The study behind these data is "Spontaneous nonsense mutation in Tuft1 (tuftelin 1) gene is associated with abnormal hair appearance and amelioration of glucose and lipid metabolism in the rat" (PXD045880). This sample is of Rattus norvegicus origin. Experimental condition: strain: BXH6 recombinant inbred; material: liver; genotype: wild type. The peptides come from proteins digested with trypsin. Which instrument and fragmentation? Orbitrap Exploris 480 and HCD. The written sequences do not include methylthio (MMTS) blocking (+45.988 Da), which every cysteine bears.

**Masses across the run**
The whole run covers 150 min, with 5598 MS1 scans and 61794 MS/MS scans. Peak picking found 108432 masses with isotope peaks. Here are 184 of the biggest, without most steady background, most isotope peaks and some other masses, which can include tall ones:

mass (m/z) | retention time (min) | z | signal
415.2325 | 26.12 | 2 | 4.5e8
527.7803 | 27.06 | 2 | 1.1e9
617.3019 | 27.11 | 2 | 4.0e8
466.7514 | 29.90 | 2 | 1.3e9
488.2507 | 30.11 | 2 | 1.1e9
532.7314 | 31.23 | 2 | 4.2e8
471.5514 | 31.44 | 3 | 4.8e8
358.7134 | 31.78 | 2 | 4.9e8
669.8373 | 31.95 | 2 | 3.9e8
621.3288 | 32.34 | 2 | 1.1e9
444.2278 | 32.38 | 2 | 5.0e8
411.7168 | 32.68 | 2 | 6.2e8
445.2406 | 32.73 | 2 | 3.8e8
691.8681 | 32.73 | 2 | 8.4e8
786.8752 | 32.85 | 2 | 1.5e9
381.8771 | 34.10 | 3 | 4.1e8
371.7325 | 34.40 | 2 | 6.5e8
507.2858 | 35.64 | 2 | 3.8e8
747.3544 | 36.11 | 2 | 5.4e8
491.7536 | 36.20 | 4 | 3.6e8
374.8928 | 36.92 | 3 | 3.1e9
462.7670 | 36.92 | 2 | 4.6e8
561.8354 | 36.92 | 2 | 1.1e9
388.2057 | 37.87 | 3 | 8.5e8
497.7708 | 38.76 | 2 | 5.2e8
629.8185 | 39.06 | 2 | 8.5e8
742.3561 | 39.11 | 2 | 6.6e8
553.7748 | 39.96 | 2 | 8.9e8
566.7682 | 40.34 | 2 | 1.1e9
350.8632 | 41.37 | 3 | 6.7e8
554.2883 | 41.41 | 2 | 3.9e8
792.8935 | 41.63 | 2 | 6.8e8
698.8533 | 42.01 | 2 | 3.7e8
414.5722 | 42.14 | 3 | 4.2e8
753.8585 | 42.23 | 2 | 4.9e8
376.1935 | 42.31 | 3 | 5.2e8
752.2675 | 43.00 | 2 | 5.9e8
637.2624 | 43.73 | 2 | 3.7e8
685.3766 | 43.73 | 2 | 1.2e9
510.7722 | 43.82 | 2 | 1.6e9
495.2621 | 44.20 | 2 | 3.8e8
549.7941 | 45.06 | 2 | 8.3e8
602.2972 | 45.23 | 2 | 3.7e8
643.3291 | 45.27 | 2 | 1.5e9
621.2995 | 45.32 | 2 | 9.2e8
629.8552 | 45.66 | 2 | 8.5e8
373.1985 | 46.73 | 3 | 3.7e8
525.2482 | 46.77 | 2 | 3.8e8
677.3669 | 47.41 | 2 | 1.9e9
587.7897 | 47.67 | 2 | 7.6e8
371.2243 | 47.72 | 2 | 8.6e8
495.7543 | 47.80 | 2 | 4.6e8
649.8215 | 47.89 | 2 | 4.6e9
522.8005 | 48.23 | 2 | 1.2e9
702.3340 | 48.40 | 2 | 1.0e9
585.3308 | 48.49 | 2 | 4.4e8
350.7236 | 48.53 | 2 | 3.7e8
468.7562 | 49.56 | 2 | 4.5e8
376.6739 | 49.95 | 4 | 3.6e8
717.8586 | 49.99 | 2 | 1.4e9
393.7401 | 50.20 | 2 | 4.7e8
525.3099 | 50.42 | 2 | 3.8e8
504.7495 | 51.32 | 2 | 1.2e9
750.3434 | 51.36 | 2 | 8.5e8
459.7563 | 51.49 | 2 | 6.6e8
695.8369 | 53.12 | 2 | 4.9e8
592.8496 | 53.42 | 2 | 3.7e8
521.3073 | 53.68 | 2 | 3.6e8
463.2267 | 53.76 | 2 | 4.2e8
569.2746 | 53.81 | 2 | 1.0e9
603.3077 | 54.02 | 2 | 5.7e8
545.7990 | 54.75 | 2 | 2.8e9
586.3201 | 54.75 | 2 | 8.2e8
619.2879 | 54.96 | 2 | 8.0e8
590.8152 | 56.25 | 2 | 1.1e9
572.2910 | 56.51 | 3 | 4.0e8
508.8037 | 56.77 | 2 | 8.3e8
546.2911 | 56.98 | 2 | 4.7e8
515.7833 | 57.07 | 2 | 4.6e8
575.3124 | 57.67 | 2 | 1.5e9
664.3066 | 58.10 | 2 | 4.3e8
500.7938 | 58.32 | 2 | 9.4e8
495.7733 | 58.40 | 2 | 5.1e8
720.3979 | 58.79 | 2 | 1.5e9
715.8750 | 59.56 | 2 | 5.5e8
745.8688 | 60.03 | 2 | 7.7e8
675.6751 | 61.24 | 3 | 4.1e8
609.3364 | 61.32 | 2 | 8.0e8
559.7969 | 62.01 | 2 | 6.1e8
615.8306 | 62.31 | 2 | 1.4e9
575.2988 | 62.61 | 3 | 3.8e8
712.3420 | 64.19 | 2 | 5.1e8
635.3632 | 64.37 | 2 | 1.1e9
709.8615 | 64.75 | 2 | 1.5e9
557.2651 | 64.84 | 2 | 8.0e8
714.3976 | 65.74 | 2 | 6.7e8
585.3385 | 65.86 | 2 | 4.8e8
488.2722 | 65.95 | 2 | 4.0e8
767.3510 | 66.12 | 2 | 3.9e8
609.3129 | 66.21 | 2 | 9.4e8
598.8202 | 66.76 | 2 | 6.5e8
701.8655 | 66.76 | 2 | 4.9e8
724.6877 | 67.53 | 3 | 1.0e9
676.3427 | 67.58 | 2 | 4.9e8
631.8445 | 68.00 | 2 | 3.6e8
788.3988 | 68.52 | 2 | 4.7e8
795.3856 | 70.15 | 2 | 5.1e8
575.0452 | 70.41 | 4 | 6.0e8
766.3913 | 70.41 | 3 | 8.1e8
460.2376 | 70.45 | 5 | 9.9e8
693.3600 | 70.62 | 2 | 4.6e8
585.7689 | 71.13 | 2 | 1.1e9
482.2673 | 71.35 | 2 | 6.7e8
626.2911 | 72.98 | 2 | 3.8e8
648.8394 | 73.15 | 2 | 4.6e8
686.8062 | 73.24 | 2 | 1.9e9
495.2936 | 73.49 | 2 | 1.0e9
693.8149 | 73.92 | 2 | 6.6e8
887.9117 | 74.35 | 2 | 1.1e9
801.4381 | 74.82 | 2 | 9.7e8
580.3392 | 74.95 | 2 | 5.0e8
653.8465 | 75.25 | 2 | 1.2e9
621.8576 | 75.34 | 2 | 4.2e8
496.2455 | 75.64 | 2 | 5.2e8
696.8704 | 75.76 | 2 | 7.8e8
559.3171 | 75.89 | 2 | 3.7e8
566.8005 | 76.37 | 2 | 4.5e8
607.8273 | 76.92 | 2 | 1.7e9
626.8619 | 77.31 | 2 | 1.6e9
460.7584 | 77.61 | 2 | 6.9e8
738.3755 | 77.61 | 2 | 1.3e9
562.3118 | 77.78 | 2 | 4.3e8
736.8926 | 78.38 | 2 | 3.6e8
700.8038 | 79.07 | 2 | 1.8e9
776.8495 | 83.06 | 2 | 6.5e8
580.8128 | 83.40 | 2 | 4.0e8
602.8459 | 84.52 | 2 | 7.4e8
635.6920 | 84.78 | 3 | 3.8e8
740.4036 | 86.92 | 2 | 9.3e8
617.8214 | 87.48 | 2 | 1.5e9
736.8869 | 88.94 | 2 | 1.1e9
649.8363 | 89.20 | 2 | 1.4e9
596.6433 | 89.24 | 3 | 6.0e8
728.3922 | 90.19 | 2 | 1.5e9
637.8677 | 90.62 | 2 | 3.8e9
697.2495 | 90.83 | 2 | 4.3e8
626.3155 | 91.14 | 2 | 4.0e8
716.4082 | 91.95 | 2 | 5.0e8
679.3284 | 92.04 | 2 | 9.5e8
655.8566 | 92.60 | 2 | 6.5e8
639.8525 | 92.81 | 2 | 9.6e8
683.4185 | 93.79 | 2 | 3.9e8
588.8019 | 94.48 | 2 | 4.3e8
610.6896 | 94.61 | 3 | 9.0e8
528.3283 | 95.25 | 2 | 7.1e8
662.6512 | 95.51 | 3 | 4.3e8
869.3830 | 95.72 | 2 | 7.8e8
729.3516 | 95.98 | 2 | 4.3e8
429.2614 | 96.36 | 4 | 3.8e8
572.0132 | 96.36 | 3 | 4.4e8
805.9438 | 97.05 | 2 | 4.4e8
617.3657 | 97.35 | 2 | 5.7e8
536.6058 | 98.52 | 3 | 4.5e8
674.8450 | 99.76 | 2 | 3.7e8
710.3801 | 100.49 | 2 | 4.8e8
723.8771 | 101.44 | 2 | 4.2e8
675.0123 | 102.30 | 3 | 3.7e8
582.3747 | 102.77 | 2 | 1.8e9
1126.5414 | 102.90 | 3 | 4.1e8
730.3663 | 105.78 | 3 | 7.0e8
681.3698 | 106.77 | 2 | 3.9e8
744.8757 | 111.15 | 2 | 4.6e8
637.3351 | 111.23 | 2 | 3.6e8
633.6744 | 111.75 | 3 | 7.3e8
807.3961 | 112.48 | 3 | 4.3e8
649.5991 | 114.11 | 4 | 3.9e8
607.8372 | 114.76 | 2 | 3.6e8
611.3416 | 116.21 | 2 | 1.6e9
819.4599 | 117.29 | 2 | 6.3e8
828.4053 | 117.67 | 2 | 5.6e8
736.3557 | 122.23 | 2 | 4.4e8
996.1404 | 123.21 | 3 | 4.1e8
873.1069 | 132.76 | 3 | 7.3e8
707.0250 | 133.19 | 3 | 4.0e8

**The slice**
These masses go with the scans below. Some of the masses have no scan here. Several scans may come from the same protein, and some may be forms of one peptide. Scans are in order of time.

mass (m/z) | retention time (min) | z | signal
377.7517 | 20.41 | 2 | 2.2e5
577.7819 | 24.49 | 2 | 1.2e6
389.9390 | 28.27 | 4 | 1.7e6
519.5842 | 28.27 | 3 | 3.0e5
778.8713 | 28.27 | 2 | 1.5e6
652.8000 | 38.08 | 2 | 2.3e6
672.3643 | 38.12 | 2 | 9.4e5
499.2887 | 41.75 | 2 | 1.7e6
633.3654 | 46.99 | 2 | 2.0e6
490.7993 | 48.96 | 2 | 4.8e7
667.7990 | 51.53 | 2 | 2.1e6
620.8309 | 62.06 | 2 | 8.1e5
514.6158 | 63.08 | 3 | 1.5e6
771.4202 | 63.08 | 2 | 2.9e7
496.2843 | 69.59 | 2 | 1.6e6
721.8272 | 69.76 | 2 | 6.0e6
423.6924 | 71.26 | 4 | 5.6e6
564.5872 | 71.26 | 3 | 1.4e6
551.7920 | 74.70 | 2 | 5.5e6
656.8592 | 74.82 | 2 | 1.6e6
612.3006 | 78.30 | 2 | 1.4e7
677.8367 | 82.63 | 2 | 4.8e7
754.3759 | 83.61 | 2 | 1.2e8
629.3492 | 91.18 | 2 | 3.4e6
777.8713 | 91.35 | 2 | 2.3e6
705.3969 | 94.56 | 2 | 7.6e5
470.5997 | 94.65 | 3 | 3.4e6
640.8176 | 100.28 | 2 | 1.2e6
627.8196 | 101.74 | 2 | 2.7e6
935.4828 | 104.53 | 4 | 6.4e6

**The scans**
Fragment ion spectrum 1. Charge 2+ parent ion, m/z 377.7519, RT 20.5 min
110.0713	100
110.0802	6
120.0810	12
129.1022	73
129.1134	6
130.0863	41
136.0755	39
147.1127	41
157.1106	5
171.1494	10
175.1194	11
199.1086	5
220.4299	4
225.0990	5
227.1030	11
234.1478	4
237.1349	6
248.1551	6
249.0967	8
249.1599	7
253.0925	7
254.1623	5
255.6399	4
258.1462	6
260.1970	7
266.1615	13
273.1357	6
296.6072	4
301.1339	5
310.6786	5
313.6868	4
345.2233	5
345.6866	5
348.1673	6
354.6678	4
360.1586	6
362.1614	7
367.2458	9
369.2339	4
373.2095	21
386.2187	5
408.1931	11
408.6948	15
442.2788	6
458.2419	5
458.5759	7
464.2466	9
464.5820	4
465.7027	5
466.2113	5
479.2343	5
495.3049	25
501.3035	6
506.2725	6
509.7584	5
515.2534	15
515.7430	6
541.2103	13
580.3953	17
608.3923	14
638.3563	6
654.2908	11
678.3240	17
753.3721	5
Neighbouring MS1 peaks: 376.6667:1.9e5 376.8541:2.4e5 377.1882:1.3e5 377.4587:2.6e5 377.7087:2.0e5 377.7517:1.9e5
Match: not identified

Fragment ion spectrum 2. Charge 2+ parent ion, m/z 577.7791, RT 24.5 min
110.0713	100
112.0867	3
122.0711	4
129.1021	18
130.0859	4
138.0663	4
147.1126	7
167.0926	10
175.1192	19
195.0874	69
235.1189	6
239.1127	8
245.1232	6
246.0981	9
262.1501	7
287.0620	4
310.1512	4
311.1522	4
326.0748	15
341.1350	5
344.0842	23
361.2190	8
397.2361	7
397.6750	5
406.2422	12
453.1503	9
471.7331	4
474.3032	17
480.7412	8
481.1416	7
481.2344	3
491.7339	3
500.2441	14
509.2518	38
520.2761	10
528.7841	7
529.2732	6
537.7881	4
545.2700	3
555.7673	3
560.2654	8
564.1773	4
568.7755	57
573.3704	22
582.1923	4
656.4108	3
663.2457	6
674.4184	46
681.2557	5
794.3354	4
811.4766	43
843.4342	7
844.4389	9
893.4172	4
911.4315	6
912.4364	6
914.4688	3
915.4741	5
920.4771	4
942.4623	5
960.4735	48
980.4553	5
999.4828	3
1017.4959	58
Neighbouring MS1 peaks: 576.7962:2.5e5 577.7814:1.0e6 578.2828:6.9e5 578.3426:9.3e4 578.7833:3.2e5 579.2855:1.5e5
Match: HGCHTVIVSR
ID confidence: 90%
Fragment ions:
110.0713 → immonium H
195.0874 → b(2)
1017.4959 → y(9)
568.7755 → prec-H2O²⁺
960.4735 → y(8)
674.4184 → y(6)
811.4766 → y(7)
509.2518 → y(9)²⁺
344.0842 → b(3)
573.3704 → y(5)
175.1192 → y(1)
474.3032 → y(4)
326.0748 → b(3)-H2O
500.2441 → y(9)-H2O²⁺
406.2422 → y(7)²⁺
167.0926 → a(2)
453.1503 → a(4)
239.1127 → int HT
361.2190 → y(3)
480.7412 → y(8)²⁺
397.2361 → y(7)-H2O²⁺
481.1416 → b(4)
262.1501 → y(2)
245.1232 → y(2)-NH3
663.2457 → b(6)-H2O
681.2557 → b(6)
942.4623 → y(8)-H2O
397.6750 → b(7)²⁺
341.1350 → b(6)²⁺
471.7331 → y(8)-H2O²⁺
794.3354 → b(7)
893.4172 → b(8)
582.1923 → b(5)
564.1773 → b(5)-H2O
287.0620 → int CH
999.4828 → y(9)-H2O
112.0867 → immonium R-NH3
656.4108 → y(6)-H2O

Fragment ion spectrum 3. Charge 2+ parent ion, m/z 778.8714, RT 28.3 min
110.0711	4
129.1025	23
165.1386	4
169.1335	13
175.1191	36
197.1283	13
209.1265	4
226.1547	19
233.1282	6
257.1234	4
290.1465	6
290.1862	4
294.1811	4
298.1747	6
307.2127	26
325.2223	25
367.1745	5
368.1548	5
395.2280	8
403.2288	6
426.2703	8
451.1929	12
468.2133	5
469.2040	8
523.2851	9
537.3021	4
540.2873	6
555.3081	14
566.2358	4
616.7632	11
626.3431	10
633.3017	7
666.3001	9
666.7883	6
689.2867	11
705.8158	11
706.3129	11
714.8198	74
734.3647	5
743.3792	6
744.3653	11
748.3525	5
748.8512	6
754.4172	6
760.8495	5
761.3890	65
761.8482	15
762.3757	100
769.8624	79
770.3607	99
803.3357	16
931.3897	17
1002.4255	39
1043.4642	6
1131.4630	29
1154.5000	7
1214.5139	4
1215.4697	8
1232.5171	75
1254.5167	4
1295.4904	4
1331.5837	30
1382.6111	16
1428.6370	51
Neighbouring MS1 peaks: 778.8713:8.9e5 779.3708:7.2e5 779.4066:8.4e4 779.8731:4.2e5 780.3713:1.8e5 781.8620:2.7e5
Match: KPVTEAQNCHLDR
ID confidence: 99%
Fragment ions:
770.3607 → prec-NH3²⁺
769.8624 → prec-H2O²⁺
1232.5171 → y(10)
714.8198 → y(12)²⁺
1428.6370 → y(12)
1002.4255 → y(8)
175.1191 → y(1)
1331.5837 → y(11)
1131.4630 → y(9)
307.2127 → b(3)-H2O
325.2223 → b(3)
226.1547 → b(2)
931.3897 → y(7)
1382.6111 → b(12)
803.3357 → y(6)
555.3081 → b(5)
197.1283 → int PV
169.1335 → int PV-CO
706.3129 → y(12)-NH3²⁺
689.2867 → y(5)
616.7632 → y(10)²⁺
705.8158 → y(12)-H2O²⁺
626.3431 → b(6)
666.3001 → y(11)²⁺
1215.4697 → y(10)-NH3
426.2703 → b(4)
1154.5000 → b(10)
403.2288 → y(3)
290.1465 → y(2)
754.4172 → b(7)
540.2873 → y(4)
298.1747 → int PVT
1214.5139 → y(10)-H2O
209.1265 → b(2)-NH3
566.2358 → y(9)²⁺
110.0711 → immonium H
537.3021 → b(5)-H2O

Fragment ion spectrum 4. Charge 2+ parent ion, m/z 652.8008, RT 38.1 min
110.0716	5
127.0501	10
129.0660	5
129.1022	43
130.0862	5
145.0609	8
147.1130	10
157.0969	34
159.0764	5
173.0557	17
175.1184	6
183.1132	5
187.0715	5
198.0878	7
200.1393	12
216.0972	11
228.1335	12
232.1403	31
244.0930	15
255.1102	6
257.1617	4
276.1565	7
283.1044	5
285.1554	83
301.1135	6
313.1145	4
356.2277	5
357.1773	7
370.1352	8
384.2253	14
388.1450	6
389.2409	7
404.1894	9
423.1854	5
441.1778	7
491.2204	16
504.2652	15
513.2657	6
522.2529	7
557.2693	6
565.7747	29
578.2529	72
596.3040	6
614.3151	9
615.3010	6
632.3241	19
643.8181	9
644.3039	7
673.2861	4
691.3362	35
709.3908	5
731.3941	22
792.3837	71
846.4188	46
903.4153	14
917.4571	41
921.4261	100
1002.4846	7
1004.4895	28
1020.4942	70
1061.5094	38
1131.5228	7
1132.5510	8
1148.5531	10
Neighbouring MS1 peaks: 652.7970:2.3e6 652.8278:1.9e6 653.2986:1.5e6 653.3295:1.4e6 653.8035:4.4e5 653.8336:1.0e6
Match: GDAGSADVQDLEK
ID confidence: 99%
Fragment ions:
846.4188 → y(7)
129.1022 → y(1)-H2O
917.4571 → y(8)
1061.5094 → y(10)
1004.4895 → y(9)
731.3941 → y(6)
632.3241 → y(5)
173.0557 → b(2)
244.0930 → b(3)
504.2652 → y(4)
216.0972 → a(3)
147.1130 → y(1)
614.3151 → y(5)-H2O
145.0609 → a(2)
1132.5510 → y(11)
370.1352 → b(5)-H2O
389.2409 → y(3)
522.2529 → y(10)-H2O²⁺
276.1565 → y(2)
357.1773 → int QDL
441.1778 → b(6)-H2O
615.3010 → y(5)-NH3
388.1450 → b(5)
301.1135 → b(4)
283.1044 → b(4)-H2O
130.0862 → y(1)-NH3
673.2861 → b(8)
Another precursor seems to contribute: GVQVETISSGDGR [z=2] - b(2) 157.0969, y(1) 175.1184, y(2) 232.1403, b(3) 285.1554, b(4) 384.2253, y(4) 404.1894, y(5) 491.2204, b(5) 513.2657, y(6) 578.2529, y(7) 691.3362, y(8) 792.3837, y(9) 921.4261, y(10) 1020.4942, y(11) 1148.5531

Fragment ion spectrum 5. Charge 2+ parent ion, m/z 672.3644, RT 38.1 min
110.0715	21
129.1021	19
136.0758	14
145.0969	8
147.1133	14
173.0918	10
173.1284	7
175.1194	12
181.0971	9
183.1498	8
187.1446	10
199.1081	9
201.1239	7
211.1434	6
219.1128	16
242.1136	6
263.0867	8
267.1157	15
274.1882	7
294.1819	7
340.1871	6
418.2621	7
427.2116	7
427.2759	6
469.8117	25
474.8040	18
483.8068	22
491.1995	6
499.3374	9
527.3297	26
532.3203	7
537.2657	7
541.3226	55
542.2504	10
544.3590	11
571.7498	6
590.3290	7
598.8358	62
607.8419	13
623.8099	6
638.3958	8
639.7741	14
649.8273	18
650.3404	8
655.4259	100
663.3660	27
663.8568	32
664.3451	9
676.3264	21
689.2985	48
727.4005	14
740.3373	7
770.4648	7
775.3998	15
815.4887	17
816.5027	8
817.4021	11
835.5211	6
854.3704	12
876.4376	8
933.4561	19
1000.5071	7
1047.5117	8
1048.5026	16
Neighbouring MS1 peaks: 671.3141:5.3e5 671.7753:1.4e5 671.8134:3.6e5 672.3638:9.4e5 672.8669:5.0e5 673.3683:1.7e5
Match: RGVTIKPTIDDE
ID confidence: 99%
Fragment ions:
655.4259 → b(6)
598.8358 → b(11)²⁺
541.3226 → b(10)²⁺
689.2985 → y(6)
527.3297 → b(5)
483.8068 → b(9)²⁺
474.8040 → b(9)-H2O²⁺
817.4021 → y(7)
199.1081 → int PT
181.0971 → int PT-H2O
499.3374 → a(5)
263.0867 → y(2)
638.3958 → b(6)-NH3
173.1284 → int VT-CO
201.1239 → int VT
418.2621 → b(8)-H2O²⁺
532.3203 → b(10)-H2O²⁺
491.1995 → y(4)
835.5211 → b(8)-H2O

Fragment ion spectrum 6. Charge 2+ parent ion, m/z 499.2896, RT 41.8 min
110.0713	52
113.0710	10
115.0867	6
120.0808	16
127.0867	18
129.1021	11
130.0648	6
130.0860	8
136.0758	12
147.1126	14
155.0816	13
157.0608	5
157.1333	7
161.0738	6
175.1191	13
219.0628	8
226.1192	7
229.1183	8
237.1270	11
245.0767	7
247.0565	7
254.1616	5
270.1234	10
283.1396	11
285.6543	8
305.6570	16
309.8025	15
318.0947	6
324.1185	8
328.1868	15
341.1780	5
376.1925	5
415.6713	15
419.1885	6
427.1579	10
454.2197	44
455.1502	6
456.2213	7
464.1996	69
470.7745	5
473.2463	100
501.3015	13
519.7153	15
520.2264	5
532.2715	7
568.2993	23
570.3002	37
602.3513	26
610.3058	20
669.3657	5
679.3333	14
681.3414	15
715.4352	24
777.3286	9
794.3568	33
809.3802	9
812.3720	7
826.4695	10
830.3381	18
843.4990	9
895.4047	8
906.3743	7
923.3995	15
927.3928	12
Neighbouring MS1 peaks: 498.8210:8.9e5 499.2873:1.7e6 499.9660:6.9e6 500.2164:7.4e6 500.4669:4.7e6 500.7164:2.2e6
Match: GPQITGPSLK
ID confidence: 99%
Fragment ions:
602.3513 → y(6)
715.4352 → y(7)
127.0867 → a(2)
147.1126 → y(1)
501.3015 → y(5)
155.0816 → b(2)
129.1021 → y(1)-H2O
283.1396 → b(3)
826.4695 → y(8)-NH3
843.4990 → y(8)
130.0860 → y(1)-NH3
470.7745 → y(9)²⁺

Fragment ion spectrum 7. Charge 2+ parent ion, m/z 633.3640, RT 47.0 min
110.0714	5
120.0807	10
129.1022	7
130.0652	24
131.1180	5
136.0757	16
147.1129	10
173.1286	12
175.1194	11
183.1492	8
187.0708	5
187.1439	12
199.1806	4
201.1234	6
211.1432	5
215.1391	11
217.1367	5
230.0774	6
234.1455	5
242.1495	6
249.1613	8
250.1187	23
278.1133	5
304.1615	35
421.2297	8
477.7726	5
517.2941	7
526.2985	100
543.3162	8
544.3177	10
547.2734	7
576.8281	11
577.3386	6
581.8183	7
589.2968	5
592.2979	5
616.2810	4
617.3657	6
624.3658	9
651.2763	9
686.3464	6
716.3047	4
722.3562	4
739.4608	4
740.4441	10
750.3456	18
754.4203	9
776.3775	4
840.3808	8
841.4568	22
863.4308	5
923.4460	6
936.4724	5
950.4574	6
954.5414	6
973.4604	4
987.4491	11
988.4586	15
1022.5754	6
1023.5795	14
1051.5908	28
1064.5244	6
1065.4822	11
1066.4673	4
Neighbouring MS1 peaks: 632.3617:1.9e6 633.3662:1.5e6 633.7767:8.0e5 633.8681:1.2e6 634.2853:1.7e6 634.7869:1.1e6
Match: LTPLSHEIISR
ID confidence: 99%
Fragment ions:
526.2985 → y(9)²⁺
1051.5908 → y(9)
841.4568 → y(7)
187.1439 → a(2)
215.1391 → b(2)
175.1194 → y(1)
576.8281 → y(10)²⁺
754.4203 → y(6)
624.3658 → prec-H2O²⁺
421.2297 → y(7)²⁺
517.2941 → y(9)-H2O²⁺
617.3657 → y(5)
954.5414 → y(8)
477.7726 → y(8)²⁺
110.0714 → immonium H

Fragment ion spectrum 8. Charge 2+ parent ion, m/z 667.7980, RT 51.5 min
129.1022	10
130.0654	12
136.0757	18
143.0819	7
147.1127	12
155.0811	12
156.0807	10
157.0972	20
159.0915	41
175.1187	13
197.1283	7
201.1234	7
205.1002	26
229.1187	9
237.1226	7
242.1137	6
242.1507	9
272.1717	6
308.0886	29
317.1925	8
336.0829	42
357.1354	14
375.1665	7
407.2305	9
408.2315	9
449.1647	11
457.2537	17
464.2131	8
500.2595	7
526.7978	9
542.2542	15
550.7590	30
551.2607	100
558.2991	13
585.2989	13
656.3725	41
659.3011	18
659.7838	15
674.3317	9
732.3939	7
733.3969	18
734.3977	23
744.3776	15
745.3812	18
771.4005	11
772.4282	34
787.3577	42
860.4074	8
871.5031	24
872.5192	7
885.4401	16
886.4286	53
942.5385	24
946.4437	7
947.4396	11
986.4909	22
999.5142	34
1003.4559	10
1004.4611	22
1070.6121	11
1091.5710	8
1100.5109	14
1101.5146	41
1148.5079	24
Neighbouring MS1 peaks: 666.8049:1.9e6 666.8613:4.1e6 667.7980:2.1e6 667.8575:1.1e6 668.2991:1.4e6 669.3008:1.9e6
Match: WCIVSDHEATK
ID confidence: 99%
Fragment ions:
886.4286 → y(8)
787.3577 → y(7)
336.0829 → b(2)
159.0915 → immonium W
999.5142 → y(9)
308.0886 → a(2)
1148.5079 → y(10)
585.2989 → y(5)
147.1127 → y(1)
449.1647 → b(3)
129.1022 → y(1)-H2O
500.2595 → y(9)²⁺

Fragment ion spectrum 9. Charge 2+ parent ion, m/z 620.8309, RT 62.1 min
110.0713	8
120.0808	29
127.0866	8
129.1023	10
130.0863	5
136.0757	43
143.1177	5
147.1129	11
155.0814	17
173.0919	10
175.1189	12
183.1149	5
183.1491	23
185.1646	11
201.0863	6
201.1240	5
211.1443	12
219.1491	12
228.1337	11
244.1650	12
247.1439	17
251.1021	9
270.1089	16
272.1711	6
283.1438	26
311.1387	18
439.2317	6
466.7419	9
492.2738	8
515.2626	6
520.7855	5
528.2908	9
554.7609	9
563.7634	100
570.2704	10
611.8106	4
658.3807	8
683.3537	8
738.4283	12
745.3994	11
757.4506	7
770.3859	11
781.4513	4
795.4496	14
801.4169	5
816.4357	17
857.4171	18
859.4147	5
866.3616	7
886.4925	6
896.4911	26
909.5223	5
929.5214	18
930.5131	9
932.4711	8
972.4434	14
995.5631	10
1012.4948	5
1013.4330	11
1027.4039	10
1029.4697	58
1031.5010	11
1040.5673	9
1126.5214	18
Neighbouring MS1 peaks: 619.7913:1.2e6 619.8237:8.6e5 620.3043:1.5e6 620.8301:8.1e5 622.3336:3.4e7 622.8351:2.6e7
Match: AEGPEVDVSLPK
ID confidence: 90%
Fragment ions:
244.1650 → y(2)
147.1129 → y(1)
129.1023 → y(1)-H2O
173.0919 → a(2)
1040.5673 → y(10)
658.3807 → y(6)
492.2738 → y(9)²⁺
757.4506 → y(7)
201.0863 → b(2)
886.4925 → y(8)
130.0863 → y(1)-NH3
520.7855 → y(10)²⁺
611.8106 → prec-H2O²⁺

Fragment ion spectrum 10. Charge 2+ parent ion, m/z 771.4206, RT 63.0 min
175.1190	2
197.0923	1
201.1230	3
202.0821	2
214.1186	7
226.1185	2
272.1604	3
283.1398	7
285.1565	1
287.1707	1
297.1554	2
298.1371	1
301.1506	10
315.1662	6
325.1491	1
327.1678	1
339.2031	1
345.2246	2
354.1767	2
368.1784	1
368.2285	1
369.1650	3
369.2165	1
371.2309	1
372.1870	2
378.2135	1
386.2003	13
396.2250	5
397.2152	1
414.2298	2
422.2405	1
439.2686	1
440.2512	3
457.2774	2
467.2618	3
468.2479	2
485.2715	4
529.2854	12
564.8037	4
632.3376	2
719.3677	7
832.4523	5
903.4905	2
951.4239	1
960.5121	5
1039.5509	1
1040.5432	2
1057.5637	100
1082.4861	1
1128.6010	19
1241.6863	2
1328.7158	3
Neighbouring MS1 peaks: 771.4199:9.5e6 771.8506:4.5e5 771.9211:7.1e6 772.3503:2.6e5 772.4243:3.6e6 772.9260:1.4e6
Match: VNSLAPGAISGTEGLR
ID confidence: 99%
Fragment ions:
1057.5637 → y(11)
1128.6010 → y(12)
386.2003 → int NSLA
529.2854 → y(11)²⁺
301.1506 → b(3)
719.3677 → y(7)
283.1398 → b(3)-H2O
214.1186 → b(2)
315.1662 → int NSL
832.4523 → y(8)
396.2250 → b(4)-H2O
960.5121 → y(10)
485.2715 → b(5)
564.8037 → y(12)²⁺
1328.7158 → y(14)
272.1604 → int SLA
467.2618 → b(5)-H2O
201.1230 → int SL
457.2774 → a(5)
1241.6863 → y(13)
297.1554 → int APGA
202.0821 → int NS
632.3376 → y(6)
903.4905 → y(9)
468.2479 → b(5)-NH3
345.2246 → y(3)
226.1185 → int APG
1040.5432 → y(11)-NH3
175.1190 → y(1)
1039.5509 → y(11)-H2O
369.2165 → int SLAP
339.2031 → int LAPG
197.0923 → b(2)-NH3

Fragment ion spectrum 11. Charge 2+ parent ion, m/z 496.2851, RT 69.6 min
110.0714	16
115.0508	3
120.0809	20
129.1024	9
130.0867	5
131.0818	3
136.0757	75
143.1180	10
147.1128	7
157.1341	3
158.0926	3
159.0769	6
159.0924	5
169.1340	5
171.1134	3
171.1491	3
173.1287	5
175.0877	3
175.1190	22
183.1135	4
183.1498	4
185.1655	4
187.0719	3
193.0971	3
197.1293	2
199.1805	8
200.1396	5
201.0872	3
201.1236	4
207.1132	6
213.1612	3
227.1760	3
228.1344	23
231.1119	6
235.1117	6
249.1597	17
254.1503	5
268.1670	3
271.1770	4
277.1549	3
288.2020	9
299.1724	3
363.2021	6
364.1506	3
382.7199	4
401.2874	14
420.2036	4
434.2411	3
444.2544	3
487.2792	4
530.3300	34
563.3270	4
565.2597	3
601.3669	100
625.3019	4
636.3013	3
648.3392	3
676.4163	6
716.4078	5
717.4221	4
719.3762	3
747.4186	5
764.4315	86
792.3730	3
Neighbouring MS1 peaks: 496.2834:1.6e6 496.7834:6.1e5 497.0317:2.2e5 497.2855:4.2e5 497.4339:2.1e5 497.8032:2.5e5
Match: GGLYAELIR
ID confidence: 99%
Fragment ions:
601.3669 → y(5)
764.4315 → y(6)
136.0757 → immonium Y
530.3300 → y(4)
228.1344 → b(3)
175.1190 → y(1)
249.1597 → int LY-CO
401.2874 → y(3)
143.1180 → int GL-CO
288.2020 → y(2)
199.1805 → int LI-CO
200.1396 → a(3)
271.1770 → y(2)-NH3
382.7199 → y(6)²⁺
487.2792 → prec-H2O²⁺
277.1549 → int LY
115.0508 → b(2)
227.1760 → int LI
201.0872 → int AE
171.1134 → int GL
158.0926 → y(1)-NH3
364.1506 → int YAE

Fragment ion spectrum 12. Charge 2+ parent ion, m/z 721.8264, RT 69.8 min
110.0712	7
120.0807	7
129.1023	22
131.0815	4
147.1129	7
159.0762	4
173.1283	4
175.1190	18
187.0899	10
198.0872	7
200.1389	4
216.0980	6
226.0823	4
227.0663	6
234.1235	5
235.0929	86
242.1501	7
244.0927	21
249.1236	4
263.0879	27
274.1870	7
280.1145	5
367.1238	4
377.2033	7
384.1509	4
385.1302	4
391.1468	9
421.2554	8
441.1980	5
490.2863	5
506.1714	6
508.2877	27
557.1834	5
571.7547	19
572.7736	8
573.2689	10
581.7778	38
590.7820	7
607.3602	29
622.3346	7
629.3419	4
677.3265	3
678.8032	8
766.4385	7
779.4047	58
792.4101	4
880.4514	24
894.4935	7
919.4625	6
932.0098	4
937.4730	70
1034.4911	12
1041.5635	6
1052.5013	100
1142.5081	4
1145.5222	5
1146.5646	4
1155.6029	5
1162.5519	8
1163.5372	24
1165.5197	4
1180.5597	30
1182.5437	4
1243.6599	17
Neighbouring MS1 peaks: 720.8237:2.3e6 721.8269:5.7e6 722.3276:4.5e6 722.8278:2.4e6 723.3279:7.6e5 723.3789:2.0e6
Match: CLQDGTGDVSFVR
ID confidence: 99%
Fragment ions:
1052.5013 → y(10)
235.0929 → a(2)
937.4730 → y(9)
779.4047 → y(7)
581.7778 → y(11)-H2O²⁺
1180.5597 → y(11)
607.3602 → y(5)
508.2877 → y(4)
263.0879 → b(2)
1163.5372 → y(11)-NH3
880.4514 → y(8)
244.0927 → int QD
175.1190 → y(1)
1034.4911 → y(10)-H2O
391.1468 → b(3)
421.2554 → y(3)
1162.5519 → y(11)-H2O
120.0807 → immonium F
198.0872 → int GTG-H2O
274.1870 → y(2)
242.1501 → int LQ
590.7820 → y(11)²⁺
919.4625 → y(9)-H2O
216.0980 → int GTG
506.1714 → b(4)
131.0815 → int GT-CO
159.0762 → int GT

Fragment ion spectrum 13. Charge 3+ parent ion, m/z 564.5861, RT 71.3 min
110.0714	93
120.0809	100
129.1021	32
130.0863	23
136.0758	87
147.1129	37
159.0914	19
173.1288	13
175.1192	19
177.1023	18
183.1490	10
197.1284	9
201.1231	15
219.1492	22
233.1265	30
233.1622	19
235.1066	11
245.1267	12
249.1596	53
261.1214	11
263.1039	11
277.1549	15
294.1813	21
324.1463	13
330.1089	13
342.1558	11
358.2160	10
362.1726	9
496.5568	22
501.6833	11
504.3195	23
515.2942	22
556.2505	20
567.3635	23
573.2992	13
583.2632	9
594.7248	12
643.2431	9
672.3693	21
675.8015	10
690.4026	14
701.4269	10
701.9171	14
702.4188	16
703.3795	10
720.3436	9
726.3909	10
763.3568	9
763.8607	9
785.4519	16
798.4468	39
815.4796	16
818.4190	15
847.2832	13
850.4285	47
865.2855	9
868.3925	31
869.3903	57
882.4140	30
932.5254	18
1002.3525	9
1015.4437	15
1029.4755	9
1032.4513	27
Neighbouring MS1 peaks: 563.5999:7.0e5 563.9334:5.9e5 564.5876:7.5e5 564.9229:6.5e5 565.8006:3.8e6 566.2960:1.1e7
Match: GFHCESSAHWPIFK
ID confidence: 99%
Fragment ions:
120.0809 → immonium F
110.0714 → immonium H
147.1129 → y(1)
129.1021 → y(1)-H2O
130.0863 → y(1)-NH3
504.3195 → y(4)
496.5568 → y(12)³⁺
294.1813 → y(2)
159.0914 → immonium W
177.1023 → a(2)
277.1549 → y(2)-NH3
690.4026 → y(5)
847.2832 → b(8)-H2O
324.1463 → b(3)-H2O
594.7248 → b(10)²⁺
501.6833 → b(9)²⁺
342.1558 → b(3)
675.8015 → y(11)²⁺
865.2855 → b(8)
643.2431 → b(11)²⁺
1002.3525 → b(9)
Another precursor seems to contribute: VFDAIM(ox)NFR [z=2] - y(1) 175.1192, b(3) 362.1726, y(4) 583.2632, y(7) 882.4140, y(8) 1029.4755

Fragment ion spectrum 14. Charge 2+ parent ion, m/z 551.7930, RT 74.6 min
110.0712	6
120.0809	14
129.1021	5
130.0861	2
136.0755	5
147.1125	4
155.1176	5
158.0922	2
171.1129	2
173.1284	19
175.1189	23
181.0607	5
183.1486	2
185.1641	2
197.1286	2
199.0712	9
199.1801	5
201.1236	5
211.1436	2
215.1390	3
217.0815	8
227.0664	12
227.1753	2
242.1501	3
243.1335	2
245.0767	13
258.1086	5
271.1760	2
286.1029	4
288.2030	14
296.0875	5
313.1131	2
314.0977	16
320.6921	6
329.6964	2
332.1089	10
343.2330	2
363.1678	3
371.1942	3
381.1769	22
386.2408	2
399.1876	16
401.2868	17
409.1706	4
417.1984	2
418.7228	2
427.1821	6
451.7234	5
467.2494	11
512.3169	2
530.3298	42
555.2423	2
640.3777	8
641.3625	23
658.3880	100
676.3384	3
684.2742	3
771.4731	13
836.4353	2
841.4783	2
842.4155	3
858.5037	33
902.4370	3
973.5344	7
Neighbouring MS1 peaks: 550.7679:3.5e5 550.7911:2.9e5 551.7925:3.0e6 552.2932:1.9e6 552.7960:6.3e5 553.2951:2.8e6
Match: EDSIQELLR
ID confidence: 99%
Fragment ions:
658.3880 → y(5)
530.3298 → y(4)
858.5037 → y(7)
641.3625 → y(5)-NH3
175.1189 → y(1)
173.1284 → int SI-CO
401.2868 → y(3)
314.0977 → b(3)-H2O
288.2030 → y(2)
245.0767 → b(2)
771.4731 → y(6)
227.0664 → b(2)-H2O
332.1089 → b(3)
217.0815 → a(2)
640.3777 → y(5)-H2O
973.5344 → y(8)
320.6921 → y(5)-H2O²⁺
427.1821 → b(4)-H2O
201.1236 → int SI
258.1086 → int QE
199.1801 → int LL-CO
242.1501 → int IQ
215.1390 → int EL-CO
371.1942 → int IQE
227.1753 → int LL
555.2423 → b(5)-H2O
512.3169 → y(4)-H2O
158.0922 → y(1)-NH3
243.1335 → int EL
271.1760 → y(2)-NH3
329.6964 → y(5)²⁺
841.4783 → y(7)-NH3
386.2408 → y(6)²⁺

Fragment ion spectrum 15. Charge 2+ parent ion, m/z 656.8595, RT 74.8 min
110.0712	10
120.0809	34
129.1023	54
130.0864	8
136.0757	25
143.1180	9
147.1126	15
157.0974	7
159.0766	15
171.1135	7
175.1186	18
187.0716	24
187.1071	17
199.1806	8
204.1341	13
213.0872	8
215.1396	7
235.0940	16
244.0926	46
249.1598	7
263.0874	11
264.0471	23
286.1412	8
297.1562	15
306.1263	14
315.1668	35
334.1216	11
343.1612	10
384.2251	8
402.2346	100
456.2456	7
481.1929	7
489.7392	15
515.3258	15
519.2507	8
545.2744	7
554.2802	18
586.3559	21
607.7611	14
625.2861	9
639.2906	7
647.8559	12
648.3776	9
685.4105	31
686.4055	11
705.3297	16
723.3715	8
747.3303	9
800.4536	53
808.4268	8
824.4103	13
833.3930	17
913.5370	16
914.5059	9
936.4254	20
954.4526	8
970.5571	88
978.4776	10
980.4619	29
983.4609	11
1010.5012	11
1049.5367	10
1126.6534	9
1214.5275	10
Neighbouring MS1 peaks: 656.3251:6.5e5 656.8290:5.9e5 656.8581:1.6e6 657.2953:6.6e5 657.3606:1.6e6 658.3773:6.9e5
Match: GEGVGIDVALPTGK
ID confidence: 99%
Fragment ions:
402.2346 → y(4)
970.5571 → y(10)
129.1023 → y(1)-H2O
800.4536 → y(8)
244.0926 → b(3)
315.1668 → a(4)
187.0716 → b(2)
586.3559 → y(6)
187.1071 → y(2)-NH3
913.5370 → y(9)
159.0766 → a(2)
147.1126 → y(1)
204.1341 → y(2)
647.8559 → prec-H2O²⁺
343.1612 → b(4)
1126.6534 → y(12)
143.1180 → int GI-CO
286.1412 → int EGV
384.2251 → y(4)-H2O
130.0864 → y(1)-NH3
157.0974 → int GV
171.1135 → int GI

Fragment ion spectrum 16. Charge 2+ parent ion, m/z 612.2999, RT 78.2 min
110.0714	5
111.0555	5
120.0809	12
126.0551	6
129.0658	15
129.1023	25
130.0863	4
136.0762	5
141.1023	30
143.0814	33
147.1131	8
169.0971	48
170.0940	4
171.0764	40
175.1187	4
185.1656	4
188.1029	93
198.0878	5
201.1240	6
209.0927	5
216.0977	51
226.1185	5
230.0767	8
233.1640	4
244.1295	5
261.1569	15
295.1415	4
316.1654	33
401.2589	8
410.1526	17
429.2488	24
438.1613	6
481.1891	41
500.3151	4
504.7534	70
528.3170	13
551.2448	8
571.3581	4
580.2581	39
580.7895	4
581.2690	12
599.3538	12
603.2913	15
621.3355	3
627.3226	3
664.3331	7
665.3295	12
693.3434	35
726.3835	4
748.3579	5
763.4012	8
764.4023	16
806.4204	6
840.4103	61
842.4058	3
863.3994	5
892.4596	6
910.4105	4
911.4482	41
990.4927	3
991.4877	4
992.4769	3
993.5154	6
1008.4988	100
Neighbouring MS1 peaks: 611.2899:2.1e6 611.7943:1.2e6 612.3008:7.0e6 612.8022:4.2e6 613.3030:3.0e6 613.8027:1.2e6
Match: NTPAFLVACNK
ID confidence: 99%
Fragment ions:
1008.4988 → y(9)
188.1029 → a(2)
504.7534 → y(9)²⁺
840.4103 → y(7)
216.0977 → b(2)
169.0971 → int PA
481.1891 → y(4)
911.4482 → y(8)
580.2581 → y(5)
693.3434 → y(6)
316.1654 → int PAF
141.1023 → int PA-CO
129.1023 → y(1)-H2O
429.2488 → int PAFL
410.1526 → y(3)
603.2913 → prec-H2O²⁺
261.1569 → y(2)
528.3170 → int PAFLV
599.3538 → int PAFLVA
120.0809 → immonium F
147.1131 → y(1)
198.0878 → b(2)-H2O
244.1295 → y(2)-NH3
130.0863 → y(1)-NH3
726.3835 → b(7)-NH3
295.1415 → b(3)-H2O

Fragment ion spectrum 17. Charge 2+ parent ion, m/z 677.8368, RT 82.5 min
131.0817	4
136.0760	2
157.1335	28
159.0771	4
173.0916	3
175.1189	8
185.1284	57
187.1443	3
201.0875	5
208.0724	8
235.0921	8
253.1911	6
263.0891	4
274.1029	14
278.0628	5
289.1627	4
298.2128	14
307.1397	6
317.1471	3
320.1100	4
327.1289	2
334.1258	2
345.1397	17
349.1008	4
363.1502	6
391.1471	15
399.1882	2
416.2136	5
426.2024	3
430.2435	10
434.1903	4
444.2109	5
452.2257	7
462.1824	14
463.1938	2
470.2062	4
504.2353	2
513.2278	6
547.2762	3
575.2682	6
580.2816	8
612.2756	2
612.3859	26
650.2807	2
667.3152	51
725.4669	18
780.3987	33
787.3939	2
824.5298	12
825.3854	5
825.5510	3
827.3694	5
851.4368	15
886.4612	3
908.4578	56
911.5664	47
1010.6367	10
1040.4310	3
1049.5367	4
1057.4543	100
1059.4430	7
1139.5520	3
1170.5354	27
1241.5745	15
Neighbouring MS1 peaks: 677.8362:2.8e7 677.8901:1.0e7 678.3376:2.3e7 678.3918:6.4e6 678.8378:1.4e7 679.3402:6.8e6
Match: IAICGAISQYNR
ID confidence: 99%
Fragment ions:
1057.4543 → y(9)
185.1284 → b(2)
908.4578 → y(8)
667.3152 → y(5)
780.3987 → y(6)
157.1335 → a(2)
1170.5354 → y(10)
391.1471 → int AICG
1241.5745 → y(11)
851.4368 → y(7)
298.2128 → b(3)
580.2816 → y(4)
235.0921 → int IC-CO
175.1189 → y(1)
452.2257 → y(3)
575.2682 → b(6)
278.0628 → int CGA
289.1627 → y(2)
320.1100 → int ICG
263.0891 → int IC
547.2762 → a(6)
1040.4310 → y(9)-NH3
136.0760 → immonium Y
334.1258 → int AIC
504.2353 → b(5)
Another precursor seems to contribute: SADAVSVIPVLQR [z=2] - b(2) 159.0771, b(3) 274.1029, b(4) 345.1397, b(5) 444.2109, y(5) 612.3859, y(6) 725.4669, y(7) 824.5298, y(8) 911.5664, y(9) 1010.6367

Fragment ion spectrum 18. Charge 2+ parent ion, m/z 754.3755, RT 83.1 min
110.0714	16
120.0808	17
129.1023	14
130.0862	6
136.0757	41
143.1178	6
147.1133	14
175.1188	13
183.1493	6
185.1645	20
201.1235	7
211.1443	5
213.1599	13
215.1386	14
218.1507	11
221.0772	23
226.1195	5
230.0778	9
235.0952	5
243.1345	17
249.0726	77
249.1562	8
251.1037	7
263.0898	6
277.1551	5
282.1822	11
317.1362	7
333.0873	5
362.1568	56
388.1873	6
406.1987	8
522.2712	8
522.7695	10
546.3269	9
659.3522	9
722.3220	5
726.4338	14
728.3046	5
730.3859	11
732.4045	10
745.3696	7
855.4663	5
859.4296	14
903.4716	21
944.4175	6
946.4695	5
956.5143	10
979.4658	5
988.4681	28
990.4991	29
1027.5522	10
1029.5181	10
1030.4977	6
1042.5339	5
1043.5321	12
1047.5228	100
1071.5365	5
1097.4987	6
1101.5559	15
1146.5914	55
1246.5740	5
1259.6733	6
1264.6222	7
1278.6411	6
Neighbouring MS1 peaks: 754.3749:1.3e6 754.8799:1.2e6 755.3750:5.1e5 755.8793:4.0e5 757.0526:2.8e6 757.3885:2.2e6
Match: VCIVGSGNWGSAIAK
ID confidence: 99%
Fragment ions:
1047.5228 → y(11)
249.0726 → b(2)
362.1568 → b(3)
1146.5914 → y(12)
990.4991 → y(10)
221.0772 → a(2)
903.4716 → y(9)
185.1645 → int IV-CO
147.1133 → y(1)
129.1023 → y(1)-H2O
213.1599 → int IV
218.1507 → y(2)
732.4045 → y(7)
1029.5181 → y(11)-H2O
546.3269 → y(6)
201.1235 → y(2)-NH3
745.3696 → prec-H2O²⁺
1030.4977 → y(11)-NH3
1259.6733 → y(13)
263.0898 → int CI
944.4175 → b(9)-H2O
130.0862 → y(1)-NH3
235.0952 → int CI-CO
Another precursor seems to contribute: ELYLEEALQNER [z=2] - y(1) 175.1188, b(2) 243.1345, b(3) 406.1987, y(5) 659.3522, y(6) 730.3859, y(7) 859.4296, y(8) 988.4681, y(9) 1101.5559, y(10) 1264.6222

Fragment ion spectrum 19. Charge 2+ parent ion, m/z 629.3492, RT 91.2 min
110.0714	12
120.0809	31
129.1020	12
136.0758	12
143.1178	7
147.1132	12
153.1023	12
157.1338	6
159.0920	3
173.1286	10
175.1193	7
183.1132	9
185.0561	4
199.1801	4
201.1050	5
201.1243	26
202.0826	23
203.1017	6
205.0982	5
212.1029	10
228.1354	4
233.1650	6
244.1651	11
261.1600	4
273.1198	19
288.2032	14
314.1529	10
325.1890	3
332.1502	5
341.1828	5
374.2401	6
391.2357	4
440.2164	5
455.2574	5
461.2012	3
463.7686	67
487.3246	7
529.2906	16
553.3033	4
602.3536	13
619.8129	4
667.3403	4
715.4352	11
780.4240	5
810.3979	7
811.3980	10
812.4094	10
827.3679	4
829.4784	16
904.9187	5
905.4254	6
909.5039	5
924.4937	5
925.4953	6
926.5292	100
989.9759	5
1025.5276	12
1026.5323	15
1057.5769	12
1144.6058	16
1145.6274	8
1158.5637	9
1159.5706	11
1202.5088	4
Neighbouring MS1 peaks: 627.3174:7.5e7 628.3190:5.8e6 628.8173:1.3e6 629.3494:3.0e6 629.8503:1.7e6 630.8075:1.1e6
Match: ISMPNIDLNLK
ID confidence: 99%
Fragment ions:
926.5292 → y(8)
463.7686 → y(8)²⁺
201.1243 → b(2)
1144.6058 → y(10)
829.4784 → y(7)
529.2906 → y(9)²⁺
602.3536 → y(5)
129.1020 → y(1)-H2O
1057.5769 → y(9)
147.1132 → y(1)
715.4352 → y(6)
212.1029 → int PN
173.1286 → a(2)
314.1529 → b(3)-H2O
183.1132 → b(2)-H2O
487.3246 → y(4)
374.2401 → y(3)
909.5039 → y(8)-NH3
440.2164 → int PNID
455.2574 → y(8)-NH3²⁺
667.3403 → int PNIDLN
553.3033 → int PNIDL
228.1354 → int NI
325.1890 → int PNI

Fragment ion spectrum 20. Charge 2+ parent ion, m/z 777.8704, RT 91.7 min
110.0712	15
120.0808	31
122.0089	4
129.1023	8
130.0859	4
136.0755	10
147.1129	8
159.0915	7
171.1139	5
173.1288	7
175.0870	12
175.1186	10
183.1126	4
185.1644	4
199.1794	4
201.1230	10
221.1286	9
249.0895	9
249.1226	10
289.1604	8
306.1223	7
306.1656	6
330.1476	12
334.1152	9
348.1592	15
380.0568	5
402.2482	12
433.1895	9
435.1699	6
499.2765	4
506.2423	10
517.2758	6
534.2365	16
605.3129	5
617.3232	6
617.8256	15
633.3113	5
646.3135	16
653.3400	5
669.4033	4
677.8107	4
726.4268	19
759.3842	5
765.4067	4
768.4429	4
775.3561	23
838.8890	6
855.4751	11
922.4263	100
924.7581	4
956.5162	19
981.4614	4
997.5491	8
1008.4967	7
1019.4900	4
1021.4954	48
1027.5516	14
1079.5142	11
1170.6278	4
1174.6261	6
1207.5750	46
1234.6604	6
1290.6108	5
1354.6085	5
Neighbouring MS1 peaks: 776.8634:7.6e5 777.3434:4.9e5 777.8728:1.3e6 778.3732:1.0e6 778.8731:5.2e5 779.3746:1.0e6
Match: VTM(ox)WVFEEDIGGR
ID confidence: 99%
Fragment ions:
922.4263 → y(8)
1021.4954 → y(9)
1207.5750 → y(10)
120.0808 → immonium F
775.3561 → y(7)
534.2365 → b(4)
646.3135 → y(6)
348.1592 → b(3)
330.1476 → b(3)-H2O
402.2482 → y(4)
201.1230 → b(2)
175.1186 → y(1)
506.2423 → a(4)
433.1895 → int M(ox)WV
249.0895 → int TM(ox)
289.1604 → y(3)
159.0915 → immonium W
173.1288 → a(2)
517.2758 → y(5)
435.1699 → int TM(ox)W
633.3113 → b(5)
171.1139 → int IG
605.3129 → a(5)
1290.6108 → y(11)-CH4SO
1354.6085 → y(11)
183.1126 → b(2)-H2O
677.8107 → y(11)²⁺

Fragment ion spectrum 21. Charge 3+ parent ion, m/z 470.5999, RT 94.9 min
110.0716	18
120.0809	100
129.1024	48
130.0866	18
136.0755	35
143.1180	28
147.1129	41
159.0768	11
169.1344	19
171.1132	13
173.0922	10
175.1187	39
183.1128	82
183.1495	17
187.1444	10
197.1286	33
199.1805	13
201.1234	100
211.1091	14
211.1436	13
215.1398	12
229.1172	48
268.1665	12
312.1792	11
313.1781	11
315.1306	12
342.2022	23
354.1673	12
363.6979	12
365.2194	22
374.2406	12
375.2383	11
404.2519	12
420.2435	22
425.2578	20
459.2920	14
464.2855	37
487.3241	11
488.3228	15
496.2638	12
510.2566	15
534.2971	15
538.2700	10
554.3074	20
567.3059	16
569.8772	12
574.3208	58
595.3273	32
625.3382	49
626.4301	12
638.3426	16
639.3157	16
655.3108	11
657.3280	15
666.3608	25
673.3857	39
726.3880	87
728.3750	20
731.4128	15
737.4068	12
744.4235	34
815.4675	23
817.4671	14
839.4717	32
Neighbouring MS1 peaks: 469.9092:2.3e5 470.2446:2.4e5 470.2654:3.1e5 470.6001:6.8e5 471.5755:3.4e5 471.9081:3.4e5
Match: VPPAVMAAVDQALK
ID confidence: 99%
Fragment ions:
574.3208 → y(5)
129.1024 → y(1)-H2O
147.1129 → y(1)
673.3857 → y(6)
464.2855 → b(5)
744.4235 → y(7)
197.1286 → b(2)
595.3273 → b(6)
666.3608 → b(7)
815.4675 → y(8)
365.2194 → b(4)
169.1344 → a(2)
130.0866 → y(1)-NH3
459.2920 → y(4)
315.1306 → int DQA
268.1665 → int PAV
737.4068 → b(8)
Another precursor seems to contribute: EVLDILTAELHR [z=3] - y(1) 175.1187, b(2) 229.1172, y(2) 312.1792, b(3) 342.2022, y(4) 554.3074, y(5) 625.3382, y(6) 726.3880, y(7) 839.4717

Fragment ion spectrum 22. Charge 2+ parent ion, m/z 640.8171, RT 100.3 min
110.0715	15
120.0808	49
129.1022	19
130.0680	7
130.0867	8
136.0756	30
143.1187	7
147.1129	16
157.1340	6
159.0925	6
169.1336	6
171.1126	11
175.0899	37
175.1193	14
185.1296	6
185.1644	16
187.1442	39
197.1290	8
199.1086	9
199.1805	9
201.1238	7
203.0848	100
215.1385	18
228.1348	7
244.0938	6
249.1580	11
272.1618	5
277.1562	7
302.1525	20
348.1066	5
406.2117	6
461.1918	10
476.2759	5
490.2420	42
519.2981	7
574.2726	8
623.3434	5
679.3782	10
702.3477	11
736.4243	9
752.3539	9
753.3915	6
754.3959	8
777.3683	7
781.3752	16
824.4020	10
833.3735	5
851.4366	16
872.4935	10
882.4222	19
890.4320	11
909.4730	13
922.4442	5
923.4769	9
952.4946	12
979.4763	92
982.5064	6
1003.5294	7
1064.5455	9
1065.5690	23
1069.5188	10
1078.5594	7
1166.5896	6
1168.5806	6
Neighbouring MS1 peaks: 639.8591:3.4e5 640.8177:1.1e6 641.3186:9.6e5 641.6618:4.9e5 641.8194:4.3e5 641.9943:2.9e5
Match: MAVPTCLLQMK
ID confidence: 99%
Fragment ions:
203.0848 → b(2)
979.4763 → y(8)
490.2420 → y(8)²⁺
175.0899 → a(2)
302.1525 → b(3)
882.4222 → y(7)
129.1022 → y(1)-H2O
781.3752 → y(6)
147.1129 → y(1)
461.1918 → int PTCL
130.0867 → y(1)-NH3
574.2726 → int PTCLL
519.2981 → y(4)
406.2117 → y(3)
348.1066 → int PTC

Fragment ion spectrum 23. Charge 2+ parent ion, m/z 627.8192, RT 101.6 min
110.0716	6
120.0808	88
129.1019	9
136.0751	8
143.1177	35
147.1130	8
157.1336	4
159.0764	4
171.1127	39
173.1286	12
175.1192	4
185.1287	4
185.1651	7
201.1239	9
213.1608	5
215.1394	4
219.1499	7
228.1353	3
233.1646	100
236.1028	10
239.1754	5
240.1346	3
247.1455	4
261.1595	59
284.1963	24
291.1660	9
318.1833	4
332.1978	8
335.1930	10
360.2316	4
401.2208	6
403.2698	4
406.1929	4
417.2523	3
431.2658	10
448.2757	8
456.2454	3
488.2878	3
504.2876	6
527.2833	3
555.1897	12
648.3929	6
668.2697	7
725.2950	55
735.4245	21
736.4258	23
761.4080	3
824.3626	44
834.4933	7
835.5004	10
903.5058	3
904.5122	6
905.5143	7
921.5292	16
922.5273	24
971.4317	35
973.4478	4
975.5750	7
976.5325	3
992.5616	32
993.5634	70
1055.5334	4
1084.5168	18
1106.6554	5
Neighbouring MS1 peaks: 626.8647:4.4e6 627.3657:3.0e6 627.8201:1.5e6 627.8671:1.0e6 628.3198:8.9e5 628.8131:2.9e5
Match: AVLFVGLCDSGK
ID confidence: 99%
Fragment ions:
120.0808 → immonium F
725.2950 → y(7)
824.3626 → y(8)
171.1127 → b(2)
971.4317 → y(9)
143.1177 → a(2)
284.1963 → b(3)
1084.5168 → y(10)
555.1897 → y(5)
431.2658 → b(4)
129.1019 → y(1)-H2O
291.1660 → y(3)
147.1130 → y(1)
668.2697 → y(6)
185.1651 → int VL-CO
219.1499 → int FV-CO
213.1608 → int VL
247.1455 → int FV
403.2698 → a(4)
406.1929 → y(4)
417.2523 → int LFVG
Another precursor seems to contribute: FLASVSTVLTSK [z=2] - b(2) 261.1595, b(3) 332.1978, y(3) 335.1930, y(4) 448.2757, y(6) 648.3929, y(7) 735.4245, y(8) 834.4933, y(9) 921.5292, y(10) 992.5616

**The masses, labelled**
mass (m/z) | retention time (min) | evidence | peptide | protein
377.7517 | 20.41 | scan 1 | unknown | -
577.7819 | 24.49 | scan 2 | HGCHTVIVSR | Decr2
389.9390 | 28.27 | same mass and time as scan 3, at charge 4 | KPVTEAQNCHLDR | Inhca
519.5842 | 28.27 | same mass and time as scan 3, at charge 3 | KPVTEAQNCHLDR | Inhca
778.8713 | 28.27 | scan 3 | KPVTEAQNCHLDR | Inhca
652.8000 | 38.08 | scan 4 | GDAGSADVQDLEK | Signal recognition particle receptor subunit beta (Q7TP24)
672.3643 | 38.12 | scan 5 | RGVTIKPTIDDE | Eif2s3y
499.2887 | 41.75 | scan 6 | GPQITGPSLK | Ahnak
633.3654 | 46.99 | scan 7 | LTPLSHEIISR | Eif2s3y
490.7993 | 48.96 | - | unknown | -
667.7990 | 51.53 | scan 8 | WCIVSDHEATK | Inhca
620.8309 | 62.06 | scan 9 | AEGPEVDVSLPK | Ahnak
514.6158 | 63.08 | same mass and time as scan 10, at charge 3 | VNSLAPGAISGTEGLR | Decr2
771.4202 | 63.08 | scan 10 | VNSLAPGAISGTEGLR | Decr2
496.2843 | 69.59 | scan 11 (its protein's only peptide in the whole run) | GGLYAELIR | Abcb8 (rests on one peptide)
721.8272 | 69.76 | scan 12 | CLQDGTGDVSFVR | Inhca
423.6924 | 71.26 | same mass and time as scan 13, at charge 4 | GFHCESSAHWPIFK | Eif3b
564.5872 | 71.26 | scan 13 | GFHCESSAHWPIFK | Eif3b
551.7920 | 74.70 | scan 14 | EDSIQELLR | Inhca
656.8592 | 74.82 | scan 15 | GEGVGIDVALPTGK | Ahnak
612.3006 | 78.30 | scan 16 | NTPAFLVACNK | Signal recognition particle receptor subunit beta (Q7TP24)
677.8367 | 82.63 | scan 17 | IAICGAISQYNR | Ptgr1
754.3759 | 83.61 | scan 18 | VCIVGSGNWGSAIAK | Gpd1
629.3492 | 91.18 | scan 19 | ISMPNIDLNLK | Ahnak
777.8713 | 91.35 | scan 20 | VTM(ox)WVFEEDIGGR | Gpd1
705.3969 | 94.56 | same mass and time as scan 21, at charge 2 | VPPAVMAAVDQALK | Decr2
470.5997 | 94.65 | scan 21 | VPPAVMAAVDQALK | Decr2
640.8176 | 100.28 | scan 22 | MAVPTCLLQMK | Commd9
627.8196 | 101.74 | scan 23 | AVLFVGLCDSGK | Signal recognition particle receptor subunit beta (Q7TP24)
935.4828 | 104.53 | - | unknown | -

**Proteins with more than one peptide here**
- Scans 2, 10 and 21: 3 peptides of Peroxisomal 2,4-dienoyl-CoA reductase [(3E)-enoyl-CoA-producing] (Decr2, Q9Z2M4). These scans cover residues 51-60, 89-102 and 203-218 of its 292 residues.
- Scans 3, 8, 12 and 14: 4 peptides of Inhibitor of carbonic anhydrase (Inhca, A0ABK0LXQ3). These scans cover residues 135-145, 321-333, 387-395 and 699-711 of its 808 residues.
- Scans 4, 16 and 23: 3 peptides of Signal recognition particle receptor subunit beta (Q7TP24). These scans cover residues 775-786, 880-890 and 962-974 of its 980 residues.
- Scans 5 and 7: 2 peptides of Eukaryotic translation initiation factor 2 subunit 3, Y-linked (Eif2s3y, C9WPN6). These scans cover residues 28-38 and 461-472 of its 472 residues.
- Scans 6, 9, 15 and 19: 4 peptides of AHNAK nucleoprotein (Ahnak, A0ABK0LFP9). These scans cover residues 413-422, 483-496, 1420-1431 and 1474-1484 of its 5678 residues.
- Scans 18 and 20: 2 peptides of Glycerol-3-phosphate dehydrogenase [NAD(+)], cytoplasmic (Gpd1, O35077). These scans cover residues 6-20 and 36-48 of its 349 residues.